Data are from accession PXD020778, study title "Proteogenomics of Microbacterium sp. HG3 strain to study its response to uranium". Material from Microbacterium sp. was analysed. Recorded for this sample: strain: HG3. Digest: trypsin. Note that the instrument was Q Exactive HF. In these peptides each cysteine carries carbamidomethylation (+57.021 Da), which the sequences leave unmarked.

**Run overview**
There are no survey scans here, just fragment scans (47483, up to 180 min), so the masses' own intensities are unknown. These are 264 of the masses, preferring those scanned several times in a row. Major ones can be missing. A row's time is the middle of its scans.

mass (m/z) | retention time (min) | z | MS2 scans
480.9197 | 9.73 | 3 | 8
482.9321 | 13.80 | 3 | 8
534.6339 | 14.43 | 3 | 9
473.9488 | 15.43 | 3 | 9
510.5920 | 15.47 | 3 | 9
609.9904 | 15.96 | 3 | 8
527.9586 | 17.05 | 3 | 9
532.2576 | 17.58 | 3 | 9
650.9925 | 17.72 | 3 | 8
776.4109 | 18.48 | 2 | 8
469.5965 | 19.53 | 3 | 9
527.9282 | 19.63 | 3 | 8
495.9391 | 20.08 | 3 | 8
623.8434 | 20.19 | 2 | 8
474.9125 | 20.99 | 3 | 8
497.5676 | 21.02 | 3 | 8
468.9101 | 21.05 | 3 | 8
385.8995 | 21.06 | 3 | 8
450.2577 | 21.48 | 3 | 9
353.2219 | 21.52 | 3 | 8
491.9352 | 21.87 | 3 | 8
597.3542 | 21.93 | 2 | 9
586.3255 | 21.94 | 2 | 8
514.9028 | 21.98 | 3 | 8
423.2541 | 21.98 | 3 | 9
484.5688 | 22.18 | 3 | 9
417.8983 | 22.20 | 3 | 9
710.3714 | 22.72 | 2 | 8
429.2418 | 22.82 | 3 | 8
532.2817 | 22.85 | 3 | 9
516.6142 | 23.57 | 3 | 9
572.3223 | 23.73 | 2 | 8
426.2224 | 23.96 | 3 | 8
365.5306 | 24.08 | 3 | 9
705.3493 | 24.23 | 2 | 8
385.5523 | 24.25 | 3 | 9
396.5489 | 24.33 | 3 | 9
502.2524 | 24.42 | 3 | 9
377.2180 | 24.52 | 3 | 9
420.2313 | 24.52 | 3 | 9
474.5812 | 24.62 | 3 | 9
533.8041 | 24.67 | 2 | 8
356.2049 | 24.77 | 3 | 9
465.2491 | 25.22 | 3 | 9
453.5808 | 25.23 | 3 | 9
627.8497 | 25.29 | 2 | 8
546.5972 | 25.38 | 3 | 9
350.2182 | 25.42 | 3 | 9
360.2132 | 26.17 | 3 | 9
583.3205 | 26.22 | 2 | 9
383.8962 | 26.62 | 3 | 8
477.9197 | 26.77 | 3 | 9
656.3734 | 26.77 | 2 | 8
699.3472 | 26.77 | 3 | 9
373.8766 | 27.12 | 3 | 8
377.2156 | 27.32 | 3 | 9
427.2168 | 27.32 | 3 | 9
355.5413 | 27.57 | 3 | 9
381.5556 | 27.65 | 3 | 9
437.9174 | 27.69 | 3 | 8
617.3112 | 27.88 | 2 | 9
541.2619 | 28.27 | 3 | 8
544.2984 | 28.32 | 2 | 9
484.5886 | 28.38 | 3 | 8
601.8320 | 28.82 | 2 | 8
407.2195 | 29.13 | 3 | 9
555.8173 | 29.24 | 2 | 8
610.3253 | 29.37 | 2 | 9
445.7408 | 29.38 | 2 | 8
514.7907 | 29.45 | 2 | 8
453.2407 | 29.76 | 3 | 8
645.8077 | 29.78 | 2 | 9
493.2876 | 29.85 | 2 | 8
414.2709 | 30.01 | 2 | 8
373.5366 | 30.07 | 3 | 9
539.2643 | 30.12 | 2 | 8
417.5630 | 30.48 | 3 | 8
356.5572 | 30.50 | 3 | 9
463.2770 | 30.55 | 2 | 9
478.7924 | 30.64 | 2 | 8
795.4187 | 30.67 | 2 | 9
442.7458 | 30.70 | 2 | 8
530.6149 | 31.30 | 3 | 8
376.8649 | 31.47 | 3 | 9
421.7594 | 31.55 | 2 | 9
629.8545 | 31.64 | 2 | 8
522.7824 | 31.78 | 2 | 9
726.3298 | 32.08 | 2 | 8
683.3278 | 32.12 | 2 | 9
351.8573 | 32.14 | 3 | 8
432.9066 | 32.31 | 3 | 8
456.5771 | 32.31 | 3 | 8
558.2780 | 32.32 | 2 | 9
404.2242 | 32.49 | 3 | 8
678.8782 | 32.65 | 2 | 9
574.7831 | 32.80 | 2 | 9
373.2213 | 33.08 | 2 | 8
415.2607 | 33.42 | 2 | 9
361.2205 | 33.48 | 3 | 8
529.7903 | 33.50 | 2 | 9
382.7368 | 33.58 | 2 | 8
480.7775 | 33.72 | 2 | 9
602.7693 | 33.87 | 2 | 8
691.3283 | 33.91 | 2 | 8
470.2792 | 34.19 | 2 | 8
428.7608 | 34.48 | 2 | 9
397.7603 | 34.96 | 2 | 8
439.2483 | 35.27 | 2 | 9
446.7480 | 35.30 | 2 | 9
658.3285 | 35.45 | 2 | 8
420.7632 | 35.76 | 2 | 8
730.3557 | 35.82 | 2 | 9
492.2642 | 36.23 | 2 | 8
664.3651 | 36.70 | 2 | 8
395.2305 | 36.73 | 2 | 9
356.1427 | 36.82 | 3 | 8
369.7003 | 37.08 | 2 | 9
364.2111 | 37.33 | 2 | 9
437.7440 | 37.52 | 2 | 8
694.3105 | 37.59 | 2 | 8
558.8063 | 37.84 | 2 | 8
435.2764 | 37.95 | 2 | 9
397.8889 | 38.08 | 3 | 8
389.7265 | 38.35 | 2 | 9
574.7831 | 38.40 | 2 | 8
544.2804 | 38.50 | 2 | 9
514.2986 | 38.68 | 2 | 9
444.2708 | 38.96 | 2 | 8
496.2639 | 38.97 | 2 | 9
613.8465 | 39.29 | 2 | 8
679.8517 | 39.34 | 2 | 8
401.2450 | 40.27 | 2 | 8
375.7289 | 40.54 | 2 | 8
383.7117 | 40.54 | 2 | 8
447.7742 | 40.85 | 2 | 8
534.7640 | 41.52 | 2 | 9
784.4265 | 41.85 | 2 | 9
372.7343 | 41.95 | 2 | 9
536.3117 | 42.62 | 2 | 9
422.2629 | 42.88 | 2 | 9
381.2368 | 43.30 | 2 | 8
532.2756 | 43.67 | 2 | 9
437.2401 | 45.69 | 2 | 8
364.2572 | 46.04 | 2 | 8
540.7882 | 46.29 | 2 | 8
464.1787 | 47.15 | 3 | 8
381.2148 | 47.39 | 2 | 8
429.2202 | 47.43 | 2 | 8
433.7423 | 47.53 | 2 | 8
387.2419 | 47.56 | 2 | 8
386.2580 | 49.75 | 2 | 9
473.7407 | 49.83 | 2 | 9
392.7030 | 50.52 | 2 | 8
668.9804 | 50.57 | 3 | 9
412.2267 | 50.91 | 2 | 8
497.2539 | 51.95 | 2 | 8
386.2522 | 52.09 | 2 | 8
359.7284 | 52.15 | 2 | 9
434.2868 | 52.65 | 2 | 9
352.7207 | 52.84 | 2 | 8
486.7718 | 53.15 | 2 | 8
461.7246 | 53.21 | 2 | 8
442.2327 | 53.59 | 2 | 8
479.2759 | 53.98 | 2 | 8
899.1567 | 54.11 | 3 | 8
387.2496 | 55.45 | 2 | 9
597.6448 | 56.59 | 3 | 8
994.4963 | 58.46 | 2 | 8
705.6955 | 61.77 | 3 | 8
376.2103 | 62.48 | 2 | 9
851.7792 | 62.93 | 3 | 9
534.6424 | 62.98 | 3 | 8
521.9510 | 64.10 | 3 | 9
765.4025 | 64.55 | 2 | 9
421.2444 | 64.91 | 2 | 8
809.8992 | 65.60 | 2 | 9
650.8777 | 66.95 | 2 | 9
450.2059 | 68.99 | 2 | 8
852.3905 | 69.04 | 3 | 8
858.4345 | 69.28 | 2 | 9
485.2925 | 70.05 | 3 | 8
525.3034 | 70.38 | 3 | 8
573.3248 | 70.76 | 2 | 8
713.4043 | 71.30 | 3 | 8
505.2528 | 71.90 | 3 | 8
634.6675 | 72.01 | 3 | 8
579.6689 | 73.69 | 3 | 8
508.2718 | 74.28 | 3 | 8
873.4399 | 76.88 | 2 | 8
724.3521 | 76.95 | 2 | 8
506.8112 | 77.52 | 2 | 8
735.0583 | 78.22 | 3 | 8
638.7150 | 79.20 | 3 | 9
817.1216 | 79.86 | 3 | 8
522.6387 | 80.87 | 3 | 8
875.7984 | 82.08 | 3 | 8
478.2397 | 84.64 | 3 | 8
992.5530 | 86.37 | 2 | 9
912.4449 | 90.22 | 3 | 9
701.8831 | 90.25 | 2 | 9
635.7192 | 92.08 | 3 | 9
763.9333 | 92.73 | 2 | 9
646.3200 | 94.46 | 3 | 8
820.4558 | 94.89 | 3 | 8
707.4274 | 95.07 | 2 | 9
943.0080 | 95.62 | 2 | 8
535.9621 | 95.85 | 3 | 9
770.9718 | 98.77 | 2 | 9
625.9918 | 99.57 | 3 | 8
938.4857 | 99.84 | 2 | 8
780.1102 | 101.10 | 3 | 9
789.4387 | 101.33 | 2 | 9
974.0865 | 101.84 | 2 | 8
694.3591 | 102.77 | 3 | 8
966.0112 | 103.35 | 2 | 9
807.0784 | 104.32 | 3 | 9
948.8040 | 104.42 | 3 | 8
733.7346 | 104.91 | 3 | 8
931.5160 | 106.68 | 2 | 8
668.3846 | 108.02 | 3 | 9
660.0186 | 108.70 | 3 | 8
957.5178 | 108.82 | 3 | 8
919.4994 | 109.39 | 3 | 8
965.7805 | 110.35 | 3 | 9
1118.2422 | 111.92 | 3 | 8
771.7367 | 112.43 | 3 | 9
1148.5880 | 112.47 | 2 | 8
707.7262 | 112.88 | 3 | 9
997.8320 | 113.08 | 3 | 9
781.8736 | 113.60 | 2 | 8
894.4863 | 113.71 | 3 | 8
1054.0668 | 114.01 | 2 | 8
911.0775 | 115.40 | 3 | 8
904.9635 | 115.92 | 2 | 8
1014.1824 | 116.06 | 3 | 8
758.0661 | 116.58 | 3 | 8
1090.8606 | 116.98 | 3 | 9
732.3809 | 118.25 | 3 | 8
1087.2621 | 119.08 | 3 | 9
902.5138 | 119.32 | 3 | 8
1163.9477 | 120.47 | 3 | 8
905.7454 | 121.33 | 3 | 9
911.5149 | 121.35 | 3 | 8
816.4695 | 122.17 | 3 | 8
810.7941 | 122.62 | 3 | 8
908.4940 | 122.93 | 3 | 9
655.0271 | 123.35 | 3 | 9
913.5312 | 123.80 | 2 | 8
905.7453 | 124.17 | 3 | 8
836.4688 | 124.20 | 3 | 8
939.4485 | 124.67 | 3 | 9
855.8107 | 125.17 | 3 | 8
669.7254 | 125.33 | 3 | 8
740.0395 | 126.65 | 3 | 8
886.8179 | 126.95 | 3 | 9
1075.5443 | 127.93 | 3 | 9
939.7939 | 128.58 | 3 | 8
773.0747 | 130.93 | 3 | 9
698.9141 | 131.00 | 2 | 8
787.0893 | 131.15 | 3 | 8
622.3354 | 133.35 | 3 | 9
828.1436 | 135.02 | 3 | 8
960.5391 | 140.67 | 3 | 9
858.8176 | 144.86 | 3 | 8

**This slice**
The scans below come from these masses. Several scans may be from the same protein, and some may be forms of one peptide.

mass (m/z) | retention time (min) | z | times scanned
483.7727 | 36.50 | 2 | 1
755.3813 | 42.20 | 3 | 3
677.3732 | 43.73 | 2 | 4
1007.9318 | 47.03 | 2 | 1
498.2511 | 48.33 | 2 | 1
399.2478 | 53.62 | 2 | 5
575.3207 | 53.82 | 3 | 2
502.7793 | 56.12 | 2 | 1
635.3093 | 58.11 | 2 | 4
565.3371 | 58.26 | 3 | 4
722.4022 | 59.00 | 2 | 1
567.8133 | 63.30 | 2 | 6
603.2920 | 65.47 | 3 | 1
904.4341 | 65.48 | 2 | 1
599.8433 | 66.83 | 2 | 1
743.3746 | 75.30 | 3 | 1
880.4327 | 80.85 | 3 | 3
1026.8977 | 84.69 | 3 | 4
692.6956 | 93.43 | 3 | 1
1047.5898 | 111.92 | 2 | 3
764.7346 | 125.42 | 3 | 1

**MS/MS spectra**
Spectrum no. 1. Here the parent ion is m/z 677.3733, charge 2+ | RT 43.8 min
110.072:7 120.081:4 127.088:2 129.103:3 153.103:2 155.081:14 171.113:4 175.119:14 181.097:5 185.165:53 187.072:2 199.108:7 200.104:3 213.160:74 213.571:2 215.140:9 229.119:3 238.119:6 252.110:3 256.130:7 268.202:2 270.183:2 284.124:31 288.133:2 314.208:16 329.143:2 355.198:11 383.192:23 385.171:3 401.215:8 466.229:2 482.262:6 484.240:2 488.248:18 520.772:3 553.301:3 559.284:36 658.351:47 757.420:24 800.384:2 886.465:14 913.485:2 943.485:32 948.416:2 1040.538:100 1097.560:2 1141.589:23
Peptide: VLTPGEVVASPER
How sure: 0.99
Could also be: none in contention
Protein: Aldehyde dehydrogenase family protein (NMQ05_07540, A0ACD4BA04, Microbacterium maritypicum)
Fragment annotation: 127.088 = PG-CO internal, 155.081 = PG internal, 171.113 = VA internal, 175.119 = y1, 181.097 = TP-H2O internal, 185.165 = a2, 187.072 = GE internal, 199.108 = TP internal, 213.160 = b2, 215.140 = LT internal, 229.119 = EV internal, 238.119 = TPG-H2O internal, 256.130 = TPG internal, 270.183 = VVA internal, 284.124 = PGE internal, 314.208 = b3, 355.198 = VASP internal, 383.192 = PGEV internal, 385.171 = TPGE internal, 401.215 = y3, 482.262 = PGEVV internal, 488.248 = y4, 520.772 = y10^2+, 553.301 = PGEVVA internal, 559.284 = y5, 658.351 = y6, 757.420 = y7, 886.465 = y8, 943.485 = y9, 1040.538 = y10, 1141.589 = y11

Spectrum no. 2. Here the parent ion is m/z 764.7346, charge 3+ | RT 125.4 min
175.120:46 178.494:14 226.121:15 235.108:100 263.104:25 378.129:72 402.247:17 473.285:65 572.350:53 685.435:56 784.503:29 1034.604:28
Peptide: DFDAPGALAETGISYVLVAQVR
How sure: 0.90
Could also be: none in contention
Fragment annotation: 175.120 = y1, 226.121 = APG internal, 235.108 = a2, 263.104 = b2, 378.129 = b3, 402.247 = y3, 473.285 = y4, 572.350 = y5, 685.435 = y6, 784.503 = y7, 1034.604 = y9

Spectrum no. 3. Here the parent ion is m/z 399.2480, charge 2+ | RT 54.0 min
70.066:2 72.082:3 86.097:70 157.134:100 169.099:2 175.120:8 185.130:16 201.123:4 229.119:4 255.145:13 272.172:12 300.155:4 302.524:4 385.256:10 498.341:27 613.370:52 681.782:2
Peptide: AIDLLPR
How sure: 0.99
Could also be: none in contention
Fragment annotation: 70.066 = Imm-P, 86.097 = Imm-L/I, 157.134 = a2, 175.120 = y1, 185.130 = b2, 201.123 = ID-CO internal, 229.119 = ID internal, 255.145 = y2-NH3, 272.172 = y2, 300.155 = b3, 385.256 = y3, 498.341 = y4, 613.370 = y5

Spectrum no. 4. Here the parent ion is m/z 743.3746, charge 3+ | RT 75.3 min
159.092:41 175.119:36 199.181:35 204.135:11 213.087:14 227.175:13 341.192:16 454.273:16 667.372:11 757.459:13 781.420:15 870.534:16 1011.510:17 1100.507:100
Peptide: LPAATAAAGGFTVPDDFGDLHGK
How sure: 0.90
Could also be: none in contention
Fragment annotation: 204.135 = y2, 213.087 = PD internal, 341.192 = y3, 454.273 = b5, 667.372 = b8, 781.420 = b10, 1011.510 = b12-H2O, 1100.507 = y10

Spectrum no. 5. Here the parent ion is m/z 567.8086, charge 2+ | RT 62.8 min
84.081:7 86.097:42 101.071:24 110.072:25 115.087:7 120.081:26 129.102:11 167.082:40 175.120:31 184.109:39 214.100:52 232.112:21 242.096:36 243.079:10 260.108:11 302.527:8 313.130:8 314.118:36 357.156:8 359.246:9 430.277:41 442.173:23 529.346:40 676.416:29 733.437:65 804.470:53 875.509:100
Peptide: QMAAGFVAALR
How sure: 0.99
Could also be: none in contention
Protein: Hydantoinase/oxoprolinase family protein (F6W70_11220, A0AAD3X1Y2, Microbacterium maritypicum)
Fragment annotation: 86.097 = Imm-L/I, 101.071 = a1, 120.081 = Imm-F, 175.120 = y1, 232.112 = a2, 242.096 = b2-H2O, 243.079 = b2-NH3, 260.108 = b2, 313.130 = b3-H2O, 314.118 = b3-NH3, 359.246 = y3, 430.277 = y4, 442.173 = b5-NH3, 529.346 = y5, 676.416 = y6, 733.437 = y7, 804.470 = y8, 875.509 = y9

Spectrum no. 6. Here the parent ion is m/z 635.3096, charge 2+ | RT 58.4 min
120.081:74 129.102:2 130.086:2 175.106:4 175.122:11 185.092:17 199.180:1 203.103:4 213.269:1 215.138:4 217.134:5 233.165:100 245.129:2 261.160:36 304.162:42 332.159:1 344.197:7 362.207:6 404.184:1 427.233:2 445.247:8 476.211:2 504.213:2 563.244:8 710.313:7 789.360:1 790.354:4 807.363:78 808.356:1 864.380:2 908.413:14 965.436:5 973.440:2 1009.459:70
Peptide: FITTPFSGDER
How sure: 0.99
Could also be: none in contention
Fragment annotation: 120.081 = Imm-F, 175.122 = y1, 185.092 = TT-H2O internal, 203.103 = TT internal, 215.138 = IT internal, 217.134 = PF-CO internal, 233.165 = a2, 245.129 = PF internal, 261.160 = b2, 304.162 = y2, 332.159 = PFS internal, 344.197 = b3-H2O, 362.207 = b3, 404.184 = y7^2+, 445.247 = b4-H2O, 476.211 = y4, 563.244 = y5, 710.313 = y6, 789.360 = y7-H2O, 807.363 = y7, 908.413 = y8, 1009.459 = y9

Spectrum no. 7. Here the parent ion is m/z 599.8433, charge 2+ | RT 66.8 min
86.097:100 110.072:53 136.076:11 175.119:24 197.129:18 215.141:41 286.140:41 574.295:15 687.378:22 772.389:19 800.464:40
Peptide: GDLLLLNTSPR
How sure: 0.99
Could also be: none in contention
Protein: NAD(P)/FAD-dependent oxidoreductase (NMQ05_05430, A0ACD4B9I0, Microbacterium maritypicum)
Fragment annotation: 86.097 = Imm-L/I, 175.119 = y1, 286.140 = b3, 574.295 = y5, 687.378 = y6, 800.464 = y7

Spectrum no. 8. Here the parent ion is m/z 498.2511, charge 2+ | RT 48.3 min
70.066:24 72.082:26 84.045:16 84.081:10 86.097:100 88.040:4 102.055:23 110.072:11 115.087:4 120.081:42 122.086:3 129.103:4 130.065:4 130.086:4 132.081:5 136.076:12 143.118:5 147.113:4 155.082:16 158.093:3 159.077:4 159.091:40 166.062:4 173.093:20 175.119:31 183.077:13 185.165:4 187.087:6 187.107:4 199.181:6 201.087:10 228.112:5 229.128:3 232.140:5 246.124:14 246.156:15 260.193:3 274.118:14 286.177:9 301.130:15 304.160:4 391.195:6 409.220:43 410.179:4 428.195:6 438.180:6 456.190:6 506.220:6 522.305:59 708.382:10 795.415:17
Peptide: EASWLYAR
How sure: 0.99
Could also be: none in contention
Protein: Transcription antitermination protein NusB (nusB, A0AAJ6ARH0, Microbacterium maritypicum)
Fragment annotation: 84.045 = Imm-E-H2O, 86.097 = Imm-L/I, 102.055 = a1, 136.076 = Imm-Y, 158.093 = y1-NH3, 159.077 = AS internal, 159.091 = Imm-W, 173.093 = a2, 175.119 = y1, 183.077 = b2-H2O, 201.087 = b2, 229.128 = y2-NH3, 246.124 = SW-CO internal, 246.156 = y2, 274.118 = SW internal, 409.220 = y3, 456.190 = b4-H2O, 522.305 = y4, 708.382 = y5, 795.415 = y6

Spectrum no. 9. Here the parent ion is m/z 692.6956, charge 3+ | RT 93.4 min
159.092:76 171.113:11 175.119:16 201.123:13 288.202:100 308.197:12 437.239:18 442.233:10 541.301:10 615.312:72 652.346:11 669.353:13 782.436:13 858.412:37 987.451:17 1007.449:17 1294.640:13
Peptide: LGAPATTAVPPLEGWPDDLR
How sure: 0.90
Could also be: none in contention
Protein: Hydantoinase/oxoprolinase family protein (F6W70_11220, A0AAD3X1Y2, Microbacterium maritypicum)
Fragment annotation: 159.092 = Imm-W, 171.113 = b2, 175.119 = y1, 288.202 = y2, 308.197 = PPL internal, 437.239 = PPLE internal, 442.233 = PATTA internal, 541.301 = PATTAV internal, 615.312 = y5, 782.436 = b9, 858.412 = y7, 987.451 = y8, 1294.640 = y11

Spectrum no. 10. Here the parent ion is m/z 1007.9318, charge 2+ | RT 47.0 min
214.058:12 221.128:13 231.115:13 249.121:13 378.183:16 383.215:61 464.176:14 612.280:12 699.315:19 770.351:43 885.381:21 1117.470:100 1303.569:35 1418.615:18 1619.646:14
Peptide: FTFSNDSVTMDASGGDHAR
How sure: 0.99
Could also be: none in contention
Fragment annotation: 221.128 = a2, 231.115 = b2-H2O, 249.121 = b2, 378.183 = b3-H2O, 383.215 = y3, 464.176 = FSND internal, 612.280 = y6, 699.315 = y7, 770.351 = y8, 885.381 = y9, 1117.470 = y11, 1303.569 = y13, 1619.646 = y16

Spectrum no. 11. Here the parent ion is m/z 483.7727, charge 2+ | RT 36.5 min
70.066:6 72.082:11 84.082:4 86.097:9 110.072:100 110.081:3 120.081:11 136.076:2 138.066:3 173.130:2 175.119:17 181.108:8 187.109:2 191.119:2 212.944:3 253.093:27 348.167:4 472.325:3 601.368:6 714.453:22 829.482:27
Peptide: HDLELALR
How sure: 0.99
Could also be: none in contention
Protein: Histidinol-phosphatase (PWF71_09480, A0AAJ5SGY7, Microbacterium maritypicum)
Fragment annotation: 86.097 = Imm-L/I, 110.072 = Imm-H, 175.119 = y1, 253.093 = b2, 348.167 = b3-H2O, 472.325 = y4, 601.368 = y5, 714.453 = y6, 829.482 = y7

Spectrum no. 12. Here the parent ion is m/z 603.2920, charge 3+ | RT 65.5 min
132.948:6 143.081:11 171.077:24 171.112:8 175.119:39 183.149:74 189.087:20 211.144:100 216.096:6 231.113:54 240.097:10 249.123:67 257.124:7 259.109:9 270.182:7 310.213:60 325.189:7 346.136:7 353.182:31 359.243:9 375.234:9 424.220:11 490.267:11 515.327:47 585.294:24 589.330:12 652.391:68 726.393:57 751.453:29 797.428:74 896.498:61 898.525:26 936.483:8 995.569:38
Peptide: EFSTDDSGAFVHGVLAR
How sure: 0.90
Could also be: none in contention
Protein: Transcription antitermination protein NusB (nusB, A0AAJ6ARH0, Microbacterium maritypicum)
Fragment annotation: 175.119 = y1, 216.096 = SGA internal, 249.123 = a2, 259.109 = b2-H2O, 270.182 = GVL internal, 346.136 = b3-H2O, 359.243 = y3, 515.327 = y5, 652.391 = y6, 751.453 = y7, 898.525 = y8

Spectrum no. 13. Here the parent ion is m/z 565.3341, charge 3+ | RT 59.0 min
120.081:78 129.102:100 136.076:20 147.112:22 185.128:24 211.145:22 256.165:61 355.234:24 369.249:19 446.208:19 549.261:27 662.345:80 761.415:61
Peptide: IALADPKEETRPLLK
How sure: 0.60
Could also be: something unlisted, probability 0.40
Protein: AAA family ATPase (PWF71_12350, A0AAJ5SMD5, Microbacterium maritypicum), if the peptide is right
Fragment annotation: 129.102 = y1-H2O, 147.112 = y1, 185.128 = b2, 355.234 = y6-H2O^2+, 369.249 = b4

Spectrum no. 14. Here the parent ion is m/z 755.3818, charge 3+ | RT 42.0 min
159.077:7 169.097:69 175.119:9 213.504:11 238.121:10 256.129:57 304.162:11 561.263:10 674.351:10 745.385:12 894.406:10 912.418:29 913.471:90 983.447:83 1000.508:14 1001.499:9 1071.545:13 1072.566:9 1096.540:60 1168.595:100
Peptide: AGGGVHSTSSAALPASPAALAGEER
How sure: 0.90
Could also be: none in contention
Fragment annotation: 159.077 = SA internal, 169.097 = PA internal, 175.119 = y1, 238.121 = PAS-H2O internal, 256.129 = PAS internal, 304.162 = y2, 561.263 = y5, 674.351 = y6, 745.385 = y7, 894.406 = b11-H2O, 912.418 = b11, 913.471 = y9, 983.447 = b12, 1000.508 = y10, 1071.545 = y11, 1096.540 = b13, 1168.595 = y12

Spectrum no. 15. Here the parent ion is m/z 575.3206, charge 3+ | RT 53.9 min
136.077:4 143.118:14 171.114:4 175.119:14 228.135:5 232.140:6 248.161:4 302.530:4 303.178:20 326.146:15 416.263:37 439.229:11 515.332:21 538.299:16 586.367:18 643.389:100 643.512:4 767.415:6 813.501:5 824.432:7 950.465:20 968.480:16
Peptide: STHLVTGAGSGIGAVLAGR
How sure: 0.99
Could also be: none in contention
Fragment annotation: 143.118 = GI-CO internal, 171.114 = GI internal, 175.119 = y1, 228.135 = GIG internal, 232.140 = y2, 303.178 = y3, 326.146 = b3, 416.263 = y4, 439.229 = b4, 515.332 = y5, 538.299 = b5, 586.367 = y6, 643.389 = y7, 767.415 = b8, 813.501 = y9, 824.432 = b9, 950.465 = b11-H2O, 968.480 = b11

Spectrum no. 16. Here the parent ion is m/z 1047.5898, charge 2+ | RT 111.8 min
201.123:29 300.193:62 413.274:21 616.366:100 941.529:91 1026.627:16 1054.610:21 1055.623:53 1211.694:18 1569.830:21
Peptide: SLVLLENDGVLPLDPTSALK
How sure: 0.90
Could also be: none in contention
Fragment annotation: 201.123 = b2, 300.193 = b3, 413.274 = b4, 616.366 = y6, 941.529 = y9, 1054.610 = y10

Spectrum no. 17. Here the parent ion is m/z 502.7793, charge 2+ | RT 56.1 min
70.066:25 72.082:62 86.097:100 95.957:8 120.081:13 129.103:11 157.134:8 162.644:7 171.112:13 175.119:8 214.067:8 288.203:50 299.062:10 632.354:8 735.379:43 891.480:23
Peptide: IGVGFAGDLR
How sure: 0.99
Could also be: none in contention
Fragment annotation: 72.082 = Imm-V, 86.097 = Imm-L/I, 120.081 = Imm-F, 171.112 = b2, 175.119 = y1, 288.203 = y2, 735.379 = y7

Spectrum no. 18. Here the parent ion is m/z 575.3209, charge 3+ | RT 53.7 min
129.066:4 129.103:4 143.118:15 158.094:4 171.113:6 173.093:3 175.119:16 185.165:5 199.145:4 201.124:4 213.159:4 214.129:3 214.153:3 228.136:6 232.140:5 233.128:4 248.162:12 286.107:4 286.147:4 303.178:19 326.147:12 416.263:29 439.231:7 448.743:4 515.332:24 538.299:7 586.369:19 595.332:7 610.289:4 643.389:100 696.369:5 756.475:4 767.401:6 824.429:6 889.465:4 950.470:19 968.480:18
Same precursor as scan 15 and at about the same time. The peaks in common include that scan's b11, y1, y2, y3, y4, y5, y6 and y7.
Peptide: STHLVTGAGSGIGAVLAGR
How sure: 0.99
Could also be: none in contention
Fragment annotation: 129.066 = GA internal, 143.118 = GI-CO internal, 158.094 = y1-NH3, 171.113 = GI internal, 175.119 = y1, 185.165 = LV-CO internal, 201.124 = VT internal, 213.159 = LV internal, 214.129 = y2-H2O, 228.136 = GIG internal, 232.140 = y2, 303.178 = y3, 326.147 = b3, 416.263 = y4, 439.231 = b4, 515.332 = y5, 538.299 = b5, 586.369 = y6, 643.389 = y7, 696.369 = b7, 756.475 = y8, 767.401 = b8, 824.429 = b9, 950.470 = b11-H2O, 968.480 = b11

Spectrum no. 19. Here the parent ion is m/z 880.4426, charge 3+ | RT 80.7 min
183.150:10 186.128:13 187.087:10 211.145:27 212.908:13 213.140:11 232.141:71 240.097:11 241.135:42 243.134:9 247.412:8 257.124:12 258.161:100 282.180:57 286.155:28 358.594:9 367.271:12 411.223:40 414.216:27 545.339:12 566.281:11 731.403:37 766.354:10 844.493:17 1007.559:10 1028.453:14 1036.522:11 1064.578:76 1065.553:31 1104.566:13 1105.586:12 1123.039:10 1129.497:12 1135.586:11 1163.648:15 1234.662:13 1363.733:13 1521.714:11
Peptide: not identified
Part of the spectrum fits: WVQQTDFQNEEAVGYLADRLEK [z=3] - 286.155 = b2, 414.216 = b3, 545.339 = y4, 731.403 = y6, 844.493 = y7, 1007.559 = y8, 1064.578 = y9, 1163.648 = y10

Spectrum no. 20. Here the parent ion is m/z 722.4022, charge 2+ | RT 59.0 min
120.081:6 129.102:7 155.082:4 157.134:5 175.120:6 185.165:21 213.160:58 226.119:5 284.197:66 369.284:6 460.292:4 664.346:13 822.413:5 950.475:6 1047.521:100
Peptide: VLAIPGASAPYATGR
How sure: 0.99
Could also be: none in contention
Fragment annotation: 155.082 = PG internal, 175.120 = y1, 185.165 = a2, 213.160 = b2, 226.119 = PGA internal, 284.197 = b3, 664.346 = y6, 822.413 = y8, 950.475 = y10, 1047.521 = y11

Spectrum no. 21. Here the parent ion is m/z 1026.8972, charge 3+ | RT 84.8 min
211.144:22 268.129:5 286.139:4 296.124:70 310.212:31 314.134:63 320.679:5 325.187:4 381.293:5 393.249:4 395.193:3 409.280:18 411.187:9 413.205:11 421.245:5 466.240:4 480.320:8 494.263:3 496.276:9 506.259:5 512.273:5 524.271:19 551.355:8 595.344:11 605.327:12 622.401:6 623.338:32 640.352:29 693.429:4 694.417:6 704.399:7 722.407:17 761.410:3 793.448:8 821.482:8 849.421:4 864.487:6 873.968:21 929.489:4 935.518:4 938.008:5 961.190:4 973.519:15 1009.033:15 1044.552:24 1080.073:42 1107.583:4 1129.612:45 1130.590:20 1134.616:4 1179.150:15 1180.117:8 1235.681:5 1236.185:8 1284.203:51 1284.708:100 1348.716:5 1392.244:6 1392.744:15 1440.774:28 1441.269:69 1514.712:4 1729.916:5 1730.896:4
Peptide: VVPSEPLVVAAAAQPQPIFVQAPEPPRDR
How sure: 0.99
Could also be: none in contention
Fragment annotation: 211.144 = PL internal, 296.124 = PSE-H2O internal, 310.212 = PLV internal, 314.134 = PSE internal, 320.679 = y5^2+, 395.193 = APEP internal, 409.280 = PLVV internal, 411.187 = PSEP internal, 413.205 = VPSE internal, 466.240 = PPRD internal, 480.320 = PLVVA internal, 494.263 = b5-H2O, 512.273 = b5, 524.271 = y9-H2O^2+, 551.355 = PLVVAA internal, 623.338 = PSEPLV internal, 640.352 = y5, 694.417 = a7, 704.399 = b7-H2O, 722.407 = b7, 761.410 = y13^2+, 821.482 = b8, 849.421 = y7-NH3, 873.968 = y15^2+, 929.489 = y16-NH3^2+, 938.008 = y16^2+, 973.519 = y17^2+, 1009.033 = y18^2+, 1044.552 = y19^2+, 1080.073 = y20^2+, 1129.612 = y21^2+, 1179.150 = y22^2+, 1235.681 = y23^2+, 1236.185 = y23^2+ isotope, 1284.203 = y24^2+, 1284.708 = y24^2+ isotope, 1348.716 = y25^2+, 1392.244 = y26^2+, 1392.744 = y26^2+ isotope, 1440.774 = y27^2+, 1441.269 = y27^2+ isotope, 1729.916 = y15-NH3

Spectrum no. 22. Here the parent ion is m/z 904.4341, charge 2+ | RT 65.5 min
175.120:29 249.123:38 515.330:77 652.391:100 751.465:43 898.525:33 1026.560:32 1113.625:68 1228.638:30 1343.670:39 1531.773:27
Same neutral mass as scan 12, at another charge and at about the same time. Recurring here: that scan's y1, y5, y6, y7 and y8.
Peptide: EFSTDDSGAFVHGVLAR
How sure: 0.99
Could also be: none in contention
Protein: Transcription antitermination protein NusB (nusB, A0AAJ6ARH0, Microbacterium maritypicum)
Fragment annotation: 175.120 = y1, 249.123 = a2, 515.330 = y5, 652.391 = y6, 751.465 = y7, 898.525 = y8, 1113.625 = y11, 1228.638 = y12, 1343.670 = y13, 1531.773 = y15

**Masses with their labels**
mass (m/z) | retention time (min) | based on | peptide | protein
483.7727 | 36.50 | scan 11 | HDLELALR | Histidinol-phosphatase (A0AAJ5SGY7)
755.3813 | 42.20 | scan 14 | AGGGVHSTSSAALPASPAALAGEER | -
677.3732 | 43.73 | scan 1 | VLTPGEVVASPER | Aldehyde dehydrogenase family protein (A0ACD4BA04)
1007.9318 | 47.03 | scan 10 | FTFSNDSVTMDASGGDHAR | -
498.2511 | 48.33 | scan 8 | EASWLYAR | nusB
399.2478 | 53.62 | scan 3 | AIDLLPR | -
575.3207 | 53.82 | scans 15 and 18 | STHLVTGAGSGIGAVLAGR | -
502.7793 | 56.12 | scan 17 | IGVGFAGDLR | -
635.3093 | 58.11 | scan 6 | FITTPFSGDER | -
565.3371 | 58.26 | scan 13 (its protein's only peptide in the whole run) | IALADPKEETRPLLK (uncertain) | AAA family ATPase (A0AAJ5SMD5), if the peptide is right (rests on one peptide)
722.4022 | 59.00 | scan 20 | VLAIPGASAPYATGR | -
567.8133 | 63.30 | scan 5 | QMAAGFVAALR | Hydantoinase/oxoprolinase family protein (A0AAD3X1Y2)
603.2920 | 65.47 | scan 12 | EFSTDDSGAFVHGVLAR | nusB
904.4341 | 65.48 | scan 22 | EFSTDDSGAFVHGVLAR | nusB
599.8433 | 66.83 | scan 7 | GDLLLLNTSPR | NAD(P)/FAD-dependent oxidoreductase (A0ACD4B9I0)
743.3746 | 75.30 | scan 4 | LPAATAAAGGFTVPDDFGDLHGK | -
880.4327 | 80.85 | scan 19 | unknown | -
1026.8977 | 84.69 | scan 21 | VVPSEPLVVAAAAQPQPIFVQAPEPPRDR | -
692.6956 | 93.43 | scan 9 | LGAPATTAVPPLEGWPDDLR | Hydantoinase/oxoprolinase family protein (A0AAD3X1Y2)
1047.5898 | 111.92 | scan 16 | SLVLLENDGVLPLDPTSALK | -
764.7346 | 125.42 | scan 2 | DFDAPGALAETGISYVLVAQVR | -

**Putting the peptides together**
- Scans 5 and 9: 2 peptides of Hydantoinase/oxoprolinase family protein (F6W70_11220, A0AAD3X1Y2, Microbacterium maritypicum). These scans cover residues 89-108 and 210-220 of its 516 residues.
- Scans 8, 12 and 22: 2 peptides of Transcription antitermination protein NusB (nusB, A0AAJ6ARH0, Microbacterium maritypicum). These scans cover residues 43-50 and 115-131 of its 136 residues.